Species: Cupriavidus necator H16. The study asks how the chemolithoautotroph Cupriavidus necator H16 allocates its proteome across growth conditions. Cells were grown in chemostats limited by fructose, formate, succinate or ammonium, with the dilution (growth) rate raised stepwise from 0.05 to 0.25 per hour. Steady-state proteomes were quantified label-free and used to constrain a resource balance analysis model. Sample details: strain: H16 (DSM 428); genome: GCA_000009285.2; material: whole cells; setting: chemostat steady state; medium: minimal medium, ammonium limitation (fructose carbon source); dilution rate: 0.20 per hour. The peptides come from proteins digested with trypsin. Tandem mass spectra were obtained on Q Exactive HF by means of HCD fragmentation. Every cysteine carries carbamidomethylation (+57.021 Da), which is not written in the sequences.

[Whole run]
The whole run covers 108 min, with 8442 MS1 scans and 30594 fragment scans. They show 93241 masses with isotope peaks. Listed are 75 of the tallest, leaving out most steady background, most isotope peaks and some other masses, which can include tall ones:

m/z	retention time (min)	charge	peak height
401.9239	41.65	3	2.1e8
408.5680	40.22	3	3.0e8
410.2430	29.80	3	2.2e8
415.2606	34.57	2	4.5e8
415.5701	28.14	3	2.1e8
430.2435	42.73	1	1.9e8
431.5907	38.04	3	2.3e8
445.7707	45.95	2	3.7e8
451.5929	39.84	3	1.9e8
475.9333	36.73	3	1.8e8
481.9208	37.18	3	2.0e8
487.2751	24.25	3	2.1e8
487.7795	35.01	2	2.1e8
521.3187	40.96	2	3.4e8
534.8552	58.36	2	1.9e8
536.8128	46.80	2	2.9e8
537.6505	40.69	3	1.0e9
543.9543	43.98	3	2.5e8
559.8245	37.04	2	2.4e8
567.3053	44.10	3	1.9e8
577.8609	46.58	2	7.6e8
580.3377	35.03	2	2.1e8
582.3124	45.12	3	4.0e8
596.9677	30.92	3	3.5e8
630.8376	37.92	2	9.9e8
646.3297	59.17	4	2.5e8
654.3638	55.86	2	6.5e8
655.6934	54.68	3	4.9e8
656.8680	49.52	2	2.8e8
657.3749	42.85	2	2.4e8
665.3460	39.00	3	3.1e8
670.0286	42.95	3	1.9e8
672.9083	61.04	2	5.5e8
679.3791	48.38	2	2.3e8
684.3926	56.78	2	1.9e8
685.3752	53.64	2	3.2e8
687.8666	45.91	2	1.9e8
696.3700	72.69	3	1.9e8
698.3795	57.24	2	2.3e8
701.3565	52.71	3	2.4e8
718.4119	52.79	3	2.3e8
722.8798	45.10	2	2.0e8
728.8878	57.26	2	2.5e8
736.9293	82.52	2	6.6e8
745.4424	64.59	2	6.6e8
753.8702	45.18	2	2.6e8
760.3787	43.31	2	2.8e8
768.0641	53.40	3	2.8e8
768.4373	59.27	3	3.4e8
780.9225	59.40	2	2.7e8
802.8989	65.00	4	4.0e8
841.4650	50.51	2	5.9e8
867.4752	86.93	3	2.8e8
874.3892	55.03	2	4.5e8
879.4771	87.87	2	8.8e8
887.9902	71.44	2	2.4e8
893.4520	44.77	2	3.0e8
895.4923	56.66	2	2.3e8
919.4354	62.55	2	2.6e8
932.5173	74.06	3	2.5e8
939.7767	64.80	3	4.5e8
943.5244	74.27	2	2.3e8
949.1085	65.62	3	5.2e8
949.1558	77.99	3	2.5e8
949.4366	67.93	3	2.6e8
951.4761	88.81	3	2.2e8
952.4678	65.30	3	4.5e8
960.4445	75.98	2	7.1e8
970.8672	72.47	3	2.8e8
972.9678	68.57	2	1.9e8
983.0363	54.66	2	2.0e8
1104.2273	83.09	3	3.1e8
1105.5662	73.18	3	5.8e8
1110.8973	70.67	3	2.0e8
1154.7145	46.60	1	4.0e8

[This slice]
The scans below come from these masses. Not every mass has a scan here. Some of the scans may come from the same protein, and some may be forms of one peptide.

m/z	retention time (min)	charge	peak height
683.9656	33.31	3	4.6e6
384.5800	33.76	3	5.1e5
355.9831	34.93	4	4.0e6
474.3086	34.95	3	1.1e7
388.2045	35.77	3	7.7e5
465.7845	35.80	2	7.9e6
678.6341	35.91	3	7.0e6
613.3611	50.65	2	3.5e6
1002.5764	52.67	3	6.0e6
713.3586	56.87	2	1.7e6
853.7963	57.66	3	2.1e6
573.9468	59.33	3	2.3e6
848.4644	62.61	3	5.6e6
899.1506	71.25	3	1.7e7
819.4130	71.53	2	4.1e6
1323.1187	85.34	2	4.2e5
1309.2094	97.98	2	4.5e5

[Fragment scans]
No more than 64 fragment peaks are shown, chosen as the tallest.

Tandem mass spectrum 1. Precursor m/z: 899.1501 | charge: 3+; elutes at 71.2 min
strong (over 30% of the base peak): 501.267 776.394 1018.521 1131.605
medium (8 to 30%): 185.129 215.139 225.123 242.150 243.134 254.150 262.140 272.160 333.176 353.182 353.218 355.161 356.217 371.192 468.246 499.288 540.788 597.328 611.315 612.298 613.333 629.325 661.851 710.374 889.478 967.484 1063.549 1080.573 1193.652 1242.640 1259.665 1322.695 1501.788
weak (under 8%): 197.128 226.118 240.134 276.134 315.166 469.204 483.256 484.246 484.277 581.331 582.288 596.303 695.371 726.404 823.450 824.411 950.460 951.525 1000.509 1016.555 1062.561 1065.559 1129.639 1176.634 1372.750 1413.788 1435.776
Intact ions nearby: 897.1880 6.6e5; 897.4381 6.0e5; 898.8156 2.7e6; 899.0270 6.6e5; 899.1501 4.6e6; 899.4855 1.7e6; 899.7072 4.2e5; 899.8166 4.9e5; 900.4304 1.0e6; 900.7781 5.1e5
Fragment ions:
- 262.140: y2 +DK
- 333.176: y3 +A
- 501.267: y5 +PA
- 629.325: y6 +Q
- 315.166: y6++
- 776.394: y7 +F
- 889.478: y8 +L
- 1018.521: y9 +E
- 1131.605: y10 +I
- 1259.665: y11 +Q
- 1372.750: y12 +L
- 1501.788: y13 +E
- 185.129: b2 +AL
- 272.160: b3 +S
- 499.288: b5 +VQ
- 613.333: b6 +N
- 967.484: b9 +PQE
- 1080.573: b10 +L
- 1193.652: b11 +I
- 1322.695: b12 +E
- 1435.776: b13 +L
- 483.256: y5-H2O
- 611.315: y6-H2O
- 612.298: y6-NH3
- 1000.509: y9-H2O
- 1242.640: y11-NH3
- 254.150: b3-H2O
- 353.218: b4-H2O
- 596.303: b6-NH3
- 950.460: b9-NH3
- 1062.561: b10-H2O
- 1063.549: b10-NH3
- 1176.634: b11-NH3
- 215.139: int(EL-CO)
- 225.123: int(EL-H2O)
- 226.118: int(PQ)
- 240.134: int(PAA)
- 242.150: int(LQ)
- 243.134: int(EL)
- 276.134: int(FQ)
- 353.182: int(QEL-H2O)
- 355.161: int(PQE)
- 356.217: int(ELI)
- 371.192: int(QEL)
- 468.246: int(PQEL)
- 469.204: int(NPQE)
- 484.277: int(QELI)
- 581.331: int(PQELI)
- 710.374: int(PQELIE)
Matches:
#1 ALSVQNPQELIELQIELFQPAADK as its M+1 isotope (high)

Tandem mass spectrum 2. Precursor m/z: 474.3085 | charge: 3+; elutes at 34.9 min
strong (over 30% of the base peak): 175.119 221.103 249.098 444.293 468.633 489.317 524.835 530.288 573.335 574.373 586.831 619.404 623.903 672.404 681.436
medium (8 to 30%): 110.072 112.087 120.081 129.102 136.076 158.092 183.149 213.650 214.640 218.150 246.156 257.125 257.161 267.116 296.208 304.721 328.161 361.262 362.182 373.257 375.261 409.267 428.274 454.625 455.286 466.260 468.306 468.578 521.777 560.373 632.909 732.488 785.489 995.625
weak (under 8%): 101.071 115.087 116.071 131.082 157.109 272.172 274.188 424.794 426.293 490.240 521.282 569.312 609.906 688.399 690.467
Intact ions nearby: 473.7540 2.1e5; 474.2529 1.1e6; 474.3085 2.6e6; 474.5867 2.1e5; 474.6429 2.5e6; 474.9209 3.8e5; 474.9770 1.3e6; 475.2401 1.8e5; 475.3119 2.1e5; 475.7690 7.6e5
Fragment ions:
- 175.119: y1 +R
- 274.188: y2 +V
- 373.257: y3 +V
- 444.293: y4 +A
- 573.335: y5 +E
- 672.404: y6 +V
- 785.489: y7 +L
- 995.625: y9 +PI
- 632.909: y11++ +LR
- 426.293: b3 +RLR
- 213.650: b3++
- 375.261: b6++ +PIL
- 424.794: b7++ +V
- 489.317: b8++ +E
- 524.835: b9++ +A
- 574.373: b10++ +V
- 623.903: b11++ +V
- 157.109: y1-H2O
- 158.092: y1-NH3
- 257.161: y2-NH3
- 409.267: b3-NH3
- 619.404: b5-NH3
- 732.488: b6-NH3
- 468.306: prec-H2O+++
- 468.633: prec-NH3+++
- 455.286: int(ILVE)
- 112.087: Imm-R-NH3
Matches:
#1 RLRPILVEAVVR (very high)

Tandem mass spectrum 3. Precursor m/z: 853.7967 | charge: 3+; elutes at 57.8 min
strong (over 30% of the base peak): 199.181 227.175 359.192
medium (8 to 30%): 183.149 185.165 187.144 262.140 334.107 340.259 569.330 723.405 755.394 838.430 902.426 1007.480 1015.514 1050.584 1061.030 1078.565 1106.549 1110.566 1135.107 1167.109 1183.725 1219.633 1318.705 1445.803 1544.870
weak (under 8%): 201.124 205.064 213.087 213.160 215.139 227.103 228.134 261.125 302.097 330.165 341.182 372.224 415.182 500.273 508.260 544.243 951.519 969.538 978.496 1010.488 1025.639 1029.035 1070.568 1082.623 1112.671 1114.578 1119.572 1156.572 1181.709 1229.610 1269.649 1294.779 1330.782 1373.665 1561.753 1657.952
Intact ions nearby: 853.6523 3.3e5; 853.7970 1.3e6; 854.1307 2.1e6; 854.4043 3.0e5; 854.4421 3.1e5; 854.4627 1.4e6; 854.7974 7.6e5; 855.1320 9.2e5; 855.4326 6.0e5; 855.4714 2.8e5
Fragment ions:
- 262.140: y2 +DK
- 359.192: y3 +P
- 569.330: y5 +PI
- 755.394: y7 +GE
- 902.426: y8 +M[Oxidation]
- 1015.514: y9 +I
- 508.260: y9++
- 1114.578: y10 +V
- 1229.610: y11 +D
- 1061.030: y19++
- 1110.566: y20++ +V
- 1167.109: y21++ +I
- 227.175: b2 +LL
- 340.259: b3 +I
- 1025.639: b9
- 1112.671: b10 +S
- 1330.782: b12 +AF
- 1445.803: b13 +D
- 723.405: b13++
- 1544.870: b14 +V
- 1657.952: b15 +I
- 341.182: y3-H2O
- 838.430: y8-CH4SO
- 951.519: y9-CH4SO
- 1050.584: y10-CH4SO
- 1029.035: y19-CH4SO++
- 1078.565: y20-CH4SO++
- 1135.107: y21-CH4SO++
- 199.181: a2
- 185.165: int(IV-CO)
- 201.124: int(VT)
- 205.064: int(M[Oxidation]G)
- 213.087: int(PD)
- 213.160: int(IV)
- 227.103: int(EP)
- 261.125: int(IM[Oxidation])
- 334.107: int(M[Oxidation]GE)
Matches:
#1 LLIVTTDRLSAFDVIM[Oxidation]GEPIPDK (very high)

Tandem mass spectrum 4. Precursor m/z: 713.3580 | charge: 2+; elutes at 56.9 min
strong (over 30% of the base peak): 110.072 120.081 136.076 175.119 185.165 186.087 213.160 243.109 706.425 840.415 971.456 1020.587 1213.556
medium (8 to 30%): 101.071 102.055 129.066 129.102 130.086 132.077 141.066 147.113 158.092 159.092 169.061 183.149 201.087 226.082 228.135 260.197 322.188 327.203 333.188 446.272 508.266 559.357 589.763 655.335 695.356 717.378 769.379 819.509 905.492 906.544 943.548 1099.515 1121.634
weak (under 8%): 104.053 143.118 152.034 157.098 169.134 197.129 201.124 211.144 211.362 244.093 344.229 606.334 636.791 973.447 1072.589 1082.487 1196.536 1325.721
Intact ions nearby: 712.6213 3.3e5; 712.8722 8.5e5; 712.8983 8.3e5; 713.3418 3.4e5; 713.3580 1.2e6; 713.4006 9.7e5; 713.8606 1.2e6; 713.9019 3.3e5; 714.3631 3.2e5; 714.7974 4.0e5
Fragment ions:
- 175.119: y1 +R
- 322.188: y2 +F
- 508.266: y3 +W
- 655.335: y4 +F
- 769.379: y5 +N
- 840.415: y6 +A
- 971.456: y7 +M
- 1099.515: y8 +Q
- 1213.556: y9 +N
- 213.160: b2 +VL
- 327.203: b3 +N
- 158.092: y1-NH3
- 1082.487: y8-NH3
- 1196.536: y9-NH3
- 185.165: a2
- 186.087: int(AN)
- 228.135: int(LN)
- 243.109: int(NQ)
- 101.071: Imm-Q
- 104.053: Imm-M
- 120.081: Imm-F
- 159.092: Imm-W
Matches:
#1 VLNQMANFWFR (very high)

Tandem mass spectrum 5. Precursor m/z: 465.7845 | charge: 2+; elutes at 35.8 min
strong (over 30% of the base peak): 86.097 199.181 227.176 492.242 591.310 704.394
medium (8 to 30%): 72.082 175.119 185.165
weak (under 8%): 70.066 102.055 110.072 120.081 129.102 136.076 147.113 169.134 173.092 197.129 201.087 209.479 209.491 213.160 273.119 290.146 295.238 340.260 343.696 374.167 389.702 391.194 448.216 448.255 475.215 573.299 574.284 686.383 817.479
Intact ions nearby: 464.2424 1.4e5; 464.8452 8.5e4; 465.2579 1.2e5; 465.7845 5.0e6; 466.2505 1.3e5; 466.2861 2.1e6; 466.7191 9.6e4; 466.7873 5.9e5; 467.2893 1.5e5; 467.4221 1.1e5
Fragment ions:
- 175.119: y1 +R
- 290.146: y2 +D
- 391.194: y3 +T
- 492.242: y4 +T
- 591.310: y5 +V
- 704.394: y6 +I
- 817.479: y7 +L
- 227.176: b2 +LL
- 340.260: b3 +I
- 273.119: y2-NH3
- 374.167: y3-NH3
- 475.215: y4-NH3
- 573.299: y5-H2O
- 574.284: y5-NH3
- 686.383: y6-H2O
- 343.696: y6-H2O++
- 199.181: a2
- 185.165: int(IV-CO)
- 213.160: int(IV)
- 72.082: Imm-V
- 86.097: Imm-L/I
Matches:
#1 LLIVTTDR (very high)

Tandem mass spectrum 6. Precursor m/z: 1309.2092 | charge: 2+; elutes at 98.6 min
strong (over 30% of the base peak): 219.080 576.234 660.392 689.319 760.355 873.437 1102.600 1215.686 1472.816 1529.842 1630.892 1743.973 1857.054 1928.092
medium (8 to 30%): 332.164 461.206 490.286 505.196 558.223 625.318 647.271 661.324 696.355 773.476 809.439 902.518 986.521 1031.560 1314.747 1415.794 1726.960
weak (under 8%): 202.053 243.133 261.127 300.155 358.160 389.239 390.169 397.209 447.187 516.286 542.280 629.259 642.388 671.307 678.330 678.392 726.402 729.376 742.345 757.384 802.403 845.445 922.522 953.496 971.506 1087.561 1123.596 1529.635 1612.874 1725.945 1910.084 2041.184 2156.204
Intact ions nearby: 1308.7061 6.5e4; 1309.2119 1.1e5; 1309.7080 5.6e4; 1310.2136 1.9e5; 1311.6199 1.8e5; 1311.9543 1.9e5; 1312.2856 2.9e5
Fragment ions: nothing assigned
Matches: no peptide assigned

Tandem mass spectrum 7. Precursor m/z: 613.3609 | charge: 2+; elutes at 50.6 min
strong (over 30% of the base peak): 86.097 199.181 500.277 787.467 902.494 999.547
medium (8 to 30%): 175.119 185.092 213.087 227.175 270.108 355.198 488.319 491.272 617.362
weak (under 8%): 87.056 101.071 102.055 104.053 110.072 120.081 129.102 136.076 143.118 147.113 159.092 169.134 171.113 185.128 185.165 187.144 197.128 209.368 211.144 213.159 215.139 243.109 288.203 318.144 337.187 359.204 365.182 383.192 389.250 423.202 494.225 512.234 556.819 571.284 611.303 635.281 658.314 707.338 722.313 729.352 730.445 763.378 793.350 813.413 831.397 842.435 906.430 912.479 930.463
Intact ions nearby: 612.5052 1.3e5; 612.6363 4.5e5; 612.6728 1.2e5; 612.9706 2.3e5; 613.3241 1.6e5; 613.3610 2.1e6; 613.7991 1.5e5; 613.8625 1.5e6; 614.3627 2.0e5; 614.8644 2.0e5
Fragment ions:
- 175.119: y1 +R
- 288.203: y2 +L
- 389.250: y3 +T
- 488.319: y4 +V
- 617.362: y5 +E
- 730.445: y6 +L
- 787.467: y7 +G
- 902.494: y8 +D
- 999.547: y9 +P
- 500.277: y9++
- 556.819: y10++ +L
- 227.175: b2 +LL
- 491.272: y9-H2O++
- 199.181: a2
- 143.118: int(GL-CO)
- 171.113: int(GL)
- 185.092: int(PD-CO)
- 187.144: int(TL-CO)
- 197.128: int(TL-H2O)
- 211.144: int(LP)
- 213.087: int(PD)
- 215.139: int(TL)
- 270.108: int(PDG)
- 383.192: int(LPDG)
- 512.234: int(PDGLE)
- 611.303: int(PDGLEV)
- 86.097: Imm-L/I
- 102.055: Imm-E
Matches:
#1 LLPDGLEVTLR (very high)
Likely also present: AGNLNFDVVIASPDTM[Oxidation]R [z=3] - b3 243.109, y3 423.202, y5 635.281, y6 722.313, y7 793.350, b8 831.397, y8 906.430, b9 930.463

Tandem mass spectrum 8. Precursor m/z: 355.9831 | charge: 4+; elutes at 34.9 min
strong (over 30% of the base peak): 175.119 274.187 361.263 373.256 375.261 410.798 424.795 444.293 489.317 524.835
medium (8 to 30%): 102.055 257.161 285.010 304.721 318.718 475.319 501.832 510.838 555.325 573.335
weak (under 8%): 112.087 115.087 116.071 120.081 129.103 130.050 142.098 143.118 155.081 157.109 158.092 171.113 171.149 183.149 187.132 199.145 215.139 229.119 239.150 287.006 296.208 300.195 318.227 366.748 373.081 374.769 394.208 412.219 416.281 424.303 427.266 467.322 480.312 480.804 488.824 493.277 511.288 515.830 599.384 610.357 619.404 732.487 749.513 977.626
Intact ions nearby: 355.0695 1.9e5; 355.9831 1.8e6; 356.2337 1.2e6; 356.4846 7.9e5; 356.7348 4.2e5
Same neutral mass as scan 2, in a different charge state and at about the same time. The peaks in common include scan 2's b7++, b8++, b9++, y1, y2, y3, y4 and y5.
Fragment ions:
- 175.119: y1 +R
- 274.187: y2 +V
- 373.256: y3 +V
- 187.132: y3++
- 444.293: y4 +A
- 573.335: y5 +E
- 318.718: b5++
- 749.513: b6 +L
- 375.261: b6++
- 424.795: b7++ +V
- 977.626: b8 +E
- 489.317: b8++
- 524.835: b9++ +A
- 157.109: y1-H2O
- 158.092: y1-NH3
- 257.161: y2-NH3
- 427.266: y4-NH3
- 555.325: y5-H2O
- 619.404: b5-NH3
- 732.487: b6-NH3
- 366.748: b6-NH3++
- 416.281: b7-NH3++
- 480.312: b8-H2O++
- 480.804: b8-NH3++
- 515.830: b9-H2O++
- 143.118: int(AV-CO)
- 171.113: int(AV)
- 171.149: int(VV-CO)
- 199.145: int(VV)
- 229.119: int(VE)
- 102.055: Imm-E
- 112.087: Imm-R-NH3
Matches:
#1 RLRPILVEAVVR (very high)

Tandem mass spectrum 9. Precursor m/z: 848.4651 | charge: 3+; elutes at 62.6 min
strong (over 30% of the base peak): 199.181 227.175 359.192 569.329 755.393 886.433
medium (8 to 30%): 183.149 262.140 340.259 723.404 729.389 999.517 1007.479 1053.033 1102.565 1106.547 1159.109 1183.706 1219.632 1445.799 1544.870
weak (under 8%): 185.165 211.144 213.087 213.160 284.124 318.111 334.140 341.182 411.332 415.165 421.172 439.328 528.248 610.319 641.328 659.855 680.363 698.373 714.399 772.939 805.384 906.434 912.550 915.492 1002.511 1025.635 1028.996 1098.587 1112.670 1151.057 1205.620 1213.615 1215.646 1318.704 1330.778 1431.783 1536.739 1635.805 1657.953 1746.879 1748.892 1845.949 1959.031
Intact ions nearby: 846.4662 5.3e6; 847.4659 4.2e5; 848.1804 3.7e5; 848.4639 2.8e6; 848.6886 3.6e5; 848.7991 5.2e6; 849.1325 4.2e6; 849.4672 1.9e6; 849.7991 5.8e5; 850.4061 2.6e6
Compared with scan 3, the neutral mass is about 15.99 Da lighter. Recurring here: that scan's b13, b13++, b14, b15, y2, y3, y5 and y7. Moved by the same mass, divided by the ion's charge: scan 3's y8 to 886.433, y9 to 999.517, y10 to 1098.587, y11 to 1213.615, y19++ to 1053.033.
Fragment ions:
- 262.140: y2 +DK
- 359.192: y3 +P
- 569.329: y5 +PI
- 698.373: y6 +E
- 755.393: y7 +G
- 886.433: y8 +M
- 999.517: y9 +I
- 1098.587: y10 +V
- 1213.615: y11 +D
- 1002.511: y18++
- 1053.033: y19++ +T
- 1102.565: y20++ +V
- 1159.109: y21++ +I
- 1215.646: y22++ +L
- 227.175: b2 +LL
- 340.259: b3 +I
- 439.328: b4 +V
- 912.550: b8
- 1025.635: b9 +L
- 1112.670: b10 +S
- 1183.706: b11 +A
- 1330.778: b12 +F
- 1445.799: b13 +D
- 723.404: b13++
- 1544.870: b14 +V
- 772.939: b14++
- 1657.953: b15 +I
- 341.182: y3-H2O
- 680.363: y6-H2O
- 714.399: b13-H2O++
- 199.181: a2
- 411.332: a4
- 183.149: int(PI-CO)
- 185.165: int(IV-CO)
- 211.144: int(PI)
- 213.087: int(PD)
- 213.160: int(IV)
- 284.124: int(GEP)
- 318.111: int(MGE)
- 334.140: int(AFD)
- 415.165: int(MGEP)
- 421.172: int(SAFD)
Matches:
#1 LLIVTTDRLSAFDVIMGEPIPDK (very high)

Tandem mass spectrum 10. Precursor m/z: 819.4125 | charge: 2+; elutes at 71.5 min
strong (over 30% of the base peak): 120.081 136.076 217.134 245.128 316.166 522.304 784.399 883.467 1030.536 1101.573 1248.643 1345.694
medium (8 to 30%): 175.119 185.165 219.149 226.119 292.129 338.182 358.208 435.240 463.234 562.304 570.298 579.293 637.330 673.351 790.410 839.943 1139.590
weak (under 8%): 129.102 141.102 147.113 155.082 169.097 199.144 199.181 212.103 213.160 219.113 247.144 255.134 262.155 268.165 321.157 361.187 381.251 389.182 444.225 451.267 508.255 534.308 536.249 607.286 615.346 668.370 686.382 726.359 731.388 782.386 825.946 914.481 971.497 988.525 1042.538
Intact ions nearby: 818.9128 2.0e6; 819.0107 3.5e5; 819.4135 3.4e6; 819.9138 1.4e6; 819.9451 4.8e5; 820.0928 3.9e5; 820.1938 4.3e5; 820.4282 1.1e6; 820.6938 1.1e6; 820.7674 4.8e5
Fragment ions:
- 175.119: y1 +R
- 338.182: y2 +Y
- 451.267: y3 +I
- 522.304: y4 +A
- 637.330: y5 +D
- 784.399: y6 +F
- 883.467: y7 +V
- 1030.536: y8 +F
- 1101.573: y9 +A
- 1248.643: y10 +F
- 1345.694: y11 +P
- 673.351: y11++
- 292.129: b3 +AGY
- 389.182: b4 +P
- 536.249: b5 +F
- 607.286: b6 +A
- 321.157: y2-NH3
- 361.187: a4
- 508.255: a5
- 579.293: a6
- 217.134: int(PF-CO)
- 219.113: int(FA)
- 219.149: int(FV-CO)
- 245.128: int(PF)
- 247.144: int(FV)
- 316.166: int(PFA)
- 463.234: int(PFAF)
- 562.304: int(PFAFV)
- 120.081: Imm-F
- 136.076: Imm-Y
Matches:
#1 AGYPFAFVFDAIYR as its M+1 isotope (very high)

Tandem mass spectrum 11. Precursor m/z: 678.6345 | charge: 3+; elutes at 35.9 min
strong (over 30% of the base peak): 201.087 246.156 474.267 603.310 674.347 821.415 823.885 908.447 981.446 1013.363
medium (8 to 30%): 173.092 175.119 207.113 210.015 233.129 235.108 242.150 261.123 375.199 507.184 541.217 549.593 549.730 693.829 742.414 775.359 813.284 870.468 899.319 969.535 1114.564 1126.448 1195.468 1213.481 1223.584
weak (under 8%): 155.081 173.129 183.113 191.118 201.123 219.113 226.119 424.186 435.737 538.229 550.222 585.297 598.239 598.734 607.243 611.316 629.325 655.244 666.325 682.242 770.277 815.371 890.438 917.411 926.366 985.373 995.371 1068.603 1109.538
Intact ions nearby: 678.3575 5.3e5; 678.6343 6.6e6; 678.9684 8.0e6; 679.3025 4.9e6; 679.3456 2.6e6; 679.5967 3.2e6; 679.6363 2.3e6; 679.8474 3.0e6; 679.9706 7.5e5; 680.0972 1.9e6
Fragment ions:
- 175.119: y1 +R
- 246.156: y2 +A
- 375.199: y3 +E
- 474.267: y4 +V
- 603.310: y5 +E
- 674.347: y6 +A
- 821.415: y7 +F
- 908.447: y8 +S
- 917.411: y16++
- 201.087: b2 +AE
- 770.277: b7
- 899.319: b8 +E
- 1013.363: b9 +N
- 507.184: b9++
- 1126.448: b10 +I
- 1213.481: b11 +S
- 607.243: b11++
- 585.297: y5-H2O
- 890.438: y8-H2O
- 1195.468: b11-H2O
- 598.239: b11-H2O++
- 598.734: b11-NH3++
- 173.092: a2
- 985.373: a9
- 173.129: int(IS-CO)
- 183.113: int(IS-H2O)
- 191.118: int(FA-CO)
- 201.123: int(IS)
- 207.113: int(SF-CO)
- 219.113: int(FA)
- 235.108: int(SF)
Matches:
#1 AEMGEHDENISFAEVEAR (very high)
Likely also present: KVGADASLQVVPYYNKPTQEGMYR [z=4] - b7 629.325, b8 742.414, b9 870.468, b10 969.535, y8 981.446, b11 1068.603, y9 1109.538, y10 1223.584

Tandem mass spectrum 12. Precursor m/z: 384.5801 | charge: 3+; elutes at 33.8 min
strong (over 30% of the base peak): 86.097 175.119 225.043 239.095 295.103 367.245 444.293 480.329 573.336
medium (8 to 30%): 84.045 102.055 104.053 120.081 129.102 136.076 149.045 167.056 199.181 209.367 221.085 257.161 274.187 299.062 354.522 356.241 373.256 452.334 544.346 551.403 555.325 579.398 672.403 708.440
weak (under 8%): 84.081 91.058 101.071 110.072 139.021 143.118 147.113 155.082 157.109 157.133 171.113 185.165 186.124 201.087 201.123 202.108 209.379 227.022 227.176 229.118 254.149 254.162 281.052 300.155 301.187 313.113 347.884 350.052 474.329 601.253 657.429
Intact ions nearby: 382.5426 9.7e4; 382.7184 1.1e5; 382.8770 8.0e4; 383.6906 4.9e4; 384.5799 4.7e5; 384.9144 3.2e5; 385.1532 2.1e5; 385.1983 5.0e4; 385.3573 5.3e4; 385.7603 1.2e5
Against scan 8, the neutral mass is about 269.18 Da lighter. The peaks in common include that scan's y1, y2, y3, y4 and y5. Shifted by that mass: that scan's b6 to 480.329 (b4 here), b8 to 708.440 (b6 here).
Fragment ions:
- 175.119: y1 +R
- 274.187: y2 +V
- 373.256: y3 +V
- 444.293: y4 +A
- 573.336: y5 +E
- 672.403: y6 +V
- 254.162: b2 +RP
- 367.245: b3 +I
- 480.329: b4 +L
- 579.398: b5 +V
- 708.440: b6 +E
- 157.109: y1-H2O
- 257.161: y2-NH3
- 555.325: y5-H2O
- 452.334: a4
- 551.403: a5
- 143.118: int(AV-CO)
- 171.113: int(AV)
- 199.181: int(IL-CO)
- 201.087: int(EA)
- 201.123: int(VE-CO)
- 227.176: int(IL)
- 229.118: int(VE)
- 300.155: int(VEA)
- 84.045: Imm-E-H2O
- 86.097: Imm-L/I
- 102.055: Imm-E
Matches:
#1 RPILVEAVVR (very high)

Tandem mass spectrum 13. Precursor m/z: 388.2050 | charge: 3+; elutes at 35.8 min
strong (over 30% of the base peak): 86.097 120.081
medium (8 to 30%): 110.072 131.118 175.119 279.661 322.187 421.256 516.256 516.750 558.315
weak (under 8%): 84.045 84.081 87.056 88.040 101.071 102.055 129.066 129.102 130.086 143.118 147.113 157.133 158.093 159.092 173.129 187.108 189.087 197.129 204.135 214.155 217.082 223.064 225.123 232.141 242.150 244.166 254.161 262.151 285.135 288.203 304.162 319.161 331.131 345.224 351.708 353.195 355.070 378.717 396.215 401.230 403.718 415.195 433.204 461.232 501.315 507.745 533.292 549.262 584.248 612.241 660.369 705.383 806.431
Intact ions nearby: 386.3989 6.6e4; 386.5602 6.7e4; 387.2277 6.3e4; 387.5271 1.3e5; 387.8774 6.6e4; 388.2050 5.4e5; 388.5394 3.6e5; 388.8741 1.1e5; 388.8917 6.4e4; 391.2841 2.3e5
Fragment ions:
- 175.119: y1 +R
- 322.187: y2 +F
- 421.256: y3 +V
- 558.315: y4 +H
- 279.661: y4++
- 705.383: y5 +F
- 353.195: y5++
- 806.431: y6 +T
- 403.718: y6++
- 461.232: y7++ +D
- 242.150: b2 +LQ
- 158.093: y1-NH3
- 516.256: y8-H2O++
- 516.750: y8-NH3++
- 225.123: b2-NH3
- 214.155: a2
- 189.087: int(DT-CO)
- 217.082: int(DT)
- 285.135: int(FH)
- 84.045: Imm-Q-NH3
- 86.097: Imm-L/I
- 88.040: Imm-D
- 101.071: Imm-Q
- 110.072: Imm-H
- 120.081: Imm-F
Matches:
#1 LQDTFHVFR (very high)

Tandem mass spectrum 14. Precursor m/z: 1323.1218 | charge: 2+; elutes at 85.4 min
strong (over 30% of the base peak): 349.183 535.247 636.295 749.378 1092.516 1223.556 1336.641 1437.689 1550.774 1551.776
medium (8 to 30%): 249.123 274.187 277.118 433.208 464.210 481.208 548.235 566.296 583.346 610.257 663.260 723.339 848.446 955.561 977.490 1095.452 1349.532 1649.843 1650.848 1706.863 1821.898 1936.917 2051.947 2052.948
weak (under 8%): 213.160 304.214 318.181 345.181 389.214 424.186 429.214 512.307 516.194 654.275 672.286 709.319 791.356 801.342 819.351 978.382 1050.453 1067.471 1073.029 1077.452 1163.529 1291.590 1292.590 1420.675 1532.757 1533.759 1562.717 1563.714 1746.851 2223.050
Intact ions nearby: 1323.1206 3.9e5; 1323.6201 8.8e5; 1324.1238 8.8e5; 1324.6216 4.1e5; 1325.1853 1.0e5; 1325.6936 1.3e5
Fragment ions:
- 349.183: y3 +SSR
- 464.210: y4 +D
- 535.247: y5 +A
- 636.295: y6 +T
- 749.378: y7 +L
- 848.446: y8 +V
- 977.490: y9 +E
- 1092.516: y10 +D
- 1223.556: y11 +M
- 1336.641: y12 +L
- 1437.689: y13 +T
- 1550.774: y14 +L
- 1649.843: y15 +V
- 1706.863: y16 +G
- 1821.898: y17 +N[Deamidated]
- 1936.917: y18 +D
- 2051.947: y19 +D
- 277.118: b2 +FE
- 424.186: b3 +F
- 481.208: b4 +G
- 709.319: b6 +LD
- 1532.757: y14-H2O
- 1533.759: y14-NH3
- 978.382: b9-H2O
- 1077.452: b10-H2O
- 1291.590: b12-H2O
- 249.123: a2
- 213.160: int(VL)
- 318.181: int(FGL)
- 433.208: int(FGLD)
- 1292.590: b12-H2O iso1
- 1551.776: y14 iso1
- 1650.848: y15 iso1
- 2052.948: y19 iso1
Matches:
#1 FEFGLDDN[Deamidated]GVLTLMDEVLTADSSR (very high)

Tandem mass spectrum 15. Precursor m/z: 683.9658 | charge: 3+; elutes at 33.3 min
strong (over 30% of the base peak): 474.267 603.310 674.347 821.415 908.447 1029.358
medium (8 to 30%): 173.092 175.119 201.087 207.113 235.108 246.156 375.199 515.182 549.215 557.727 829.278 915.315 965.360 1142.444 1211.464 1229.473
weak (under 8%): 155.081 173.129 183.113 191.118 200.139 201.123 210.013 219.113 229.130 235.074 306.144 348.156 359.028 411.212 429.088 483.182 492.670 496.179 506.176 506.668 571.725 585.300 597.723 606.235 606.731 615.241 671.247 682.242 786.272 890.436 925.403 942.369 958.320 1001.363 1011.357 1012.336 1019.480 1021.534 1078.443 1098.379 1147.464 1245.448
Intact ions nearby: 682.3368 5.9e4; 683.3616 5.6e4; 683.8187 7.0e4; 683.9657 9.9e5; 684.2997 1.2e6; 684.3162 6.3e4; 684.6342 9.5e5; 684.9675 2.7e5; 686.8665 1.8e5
Against scan 11, this peptide measures about 15.99 Da heavier. Shared peaks include scan 11's y1, y2, y3, y4, y5, y6, y7 and y8. Moved by the same mass, divided by the ion's charge: that scan's b7 to 786.272, b8 to 915.315, b9 to 1029.358, b9++ to 515.182, b10 to 1142.444.
Fragment ions:
- 175.119: y1 +R
- 246.156: y2 +A
- 375.199: y3 +E
- 474.267: y4 +V
- 603.310: y5 +E
- 674.347: y6 +A
- 821.415: y7 +F
- 411.212: y7++
- 908.447: y8 +S
- 1021.534: y9 +I
- 925.403: y16++
- 201.087: b2 +AE
- 671.247: b6
- 786.272: b7 +D
- 915.315: b8 +E
- 1029.358: b9 +N
- 515.182: b9++
- 1142.444: b10 +I
- 571.725: b10++
- 1229.473: b11 +S
- 615.241: b11++
- 229.130: y2-NH3
- 585.300: y5-H2O
- 890.436: y8-H2O
- 965.360: b9-CH4SO
- 1011.357: b9-H2O
- 1012.336: b9-NH3
- 506.176: b9-H2O++
- 506.668: b9-NH3++
- 1078.443: b10-CH4SO
- 1211.464: b11-H2O
- 606.235: b11-H2O++
- 606.731: b11-NH3++
- 173.092: a2
- 1001.363: a9
- 173.129: int(IS-CO)
- 183.113: int(IS-H2O)
- 191.118: int(FA-CO)
- 201.123: int(IS)
- 207.113: int(SF-CO)
- 219.113: int(FA)
- 235.108: int(SF)
- 306.144: int(SFA)
- 348.156: int(FAE)
- 496.179: int(HDEN)
Matches:
#1 AEM[Oxidation]GEHDENISFAEVEAR (very high)

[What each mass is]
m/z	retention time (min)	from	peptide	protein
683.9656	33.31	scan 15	AEM[Oxidation]GEHDENISFAEVEAR	purC
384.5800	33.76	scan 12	RPILVEAVVR	purC
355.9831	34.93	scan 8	RLRPILVEAVVR	purC
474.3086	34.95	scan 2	RLRPILVEAVVR	purC
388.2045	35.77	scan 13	LQDTFHVFR	galM
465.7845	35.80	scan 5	LLIVTTDR	purC
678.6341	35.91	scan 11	AEMGEHDENISFAEVEAR	purC
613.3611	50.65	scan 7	LLPDGLEVTLR	galM
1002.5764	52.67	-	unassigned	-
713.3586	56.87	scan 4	VLNQMANFWFR	purC
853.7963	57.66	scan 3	LLIVTTDRLSAFDVIM[Oxidation]GEPIPDK	purC
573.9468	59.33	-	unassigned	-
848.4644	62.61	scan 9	LLIVTTDRLSAFDVIMGEPIPDK	purC
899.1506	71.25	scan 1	ALSVQNPQELIELQIELFQPAADK as its M+1 isotope	phaP2
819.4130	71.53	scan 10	AGYPFAFVFDAIYR as its M+1 isotope	galM
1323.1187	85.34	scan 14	FEFGLDDN[Deamidated]GVLTLMDEVLTADSSR	purC
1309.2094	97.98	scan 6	unassigned	-

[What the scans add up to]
- Scans 2, 3, 4, 5, 8, 9, 11, 12, 14 and 15: 7 peptides of Phosphoribosylaminoimidazole-succinocarboxamide synthase (purC, Q0KE53). These scans cover residues 32-54, 57-67, 103-114, 157-174 and 210-233 of its 302 residues.
- Scans 7, 10 and 13: 3 peptides of Aldose 1-epimerase (galM, Q0K7T1). These scans cover residues 126-150 and 214-222 of its 300 residues.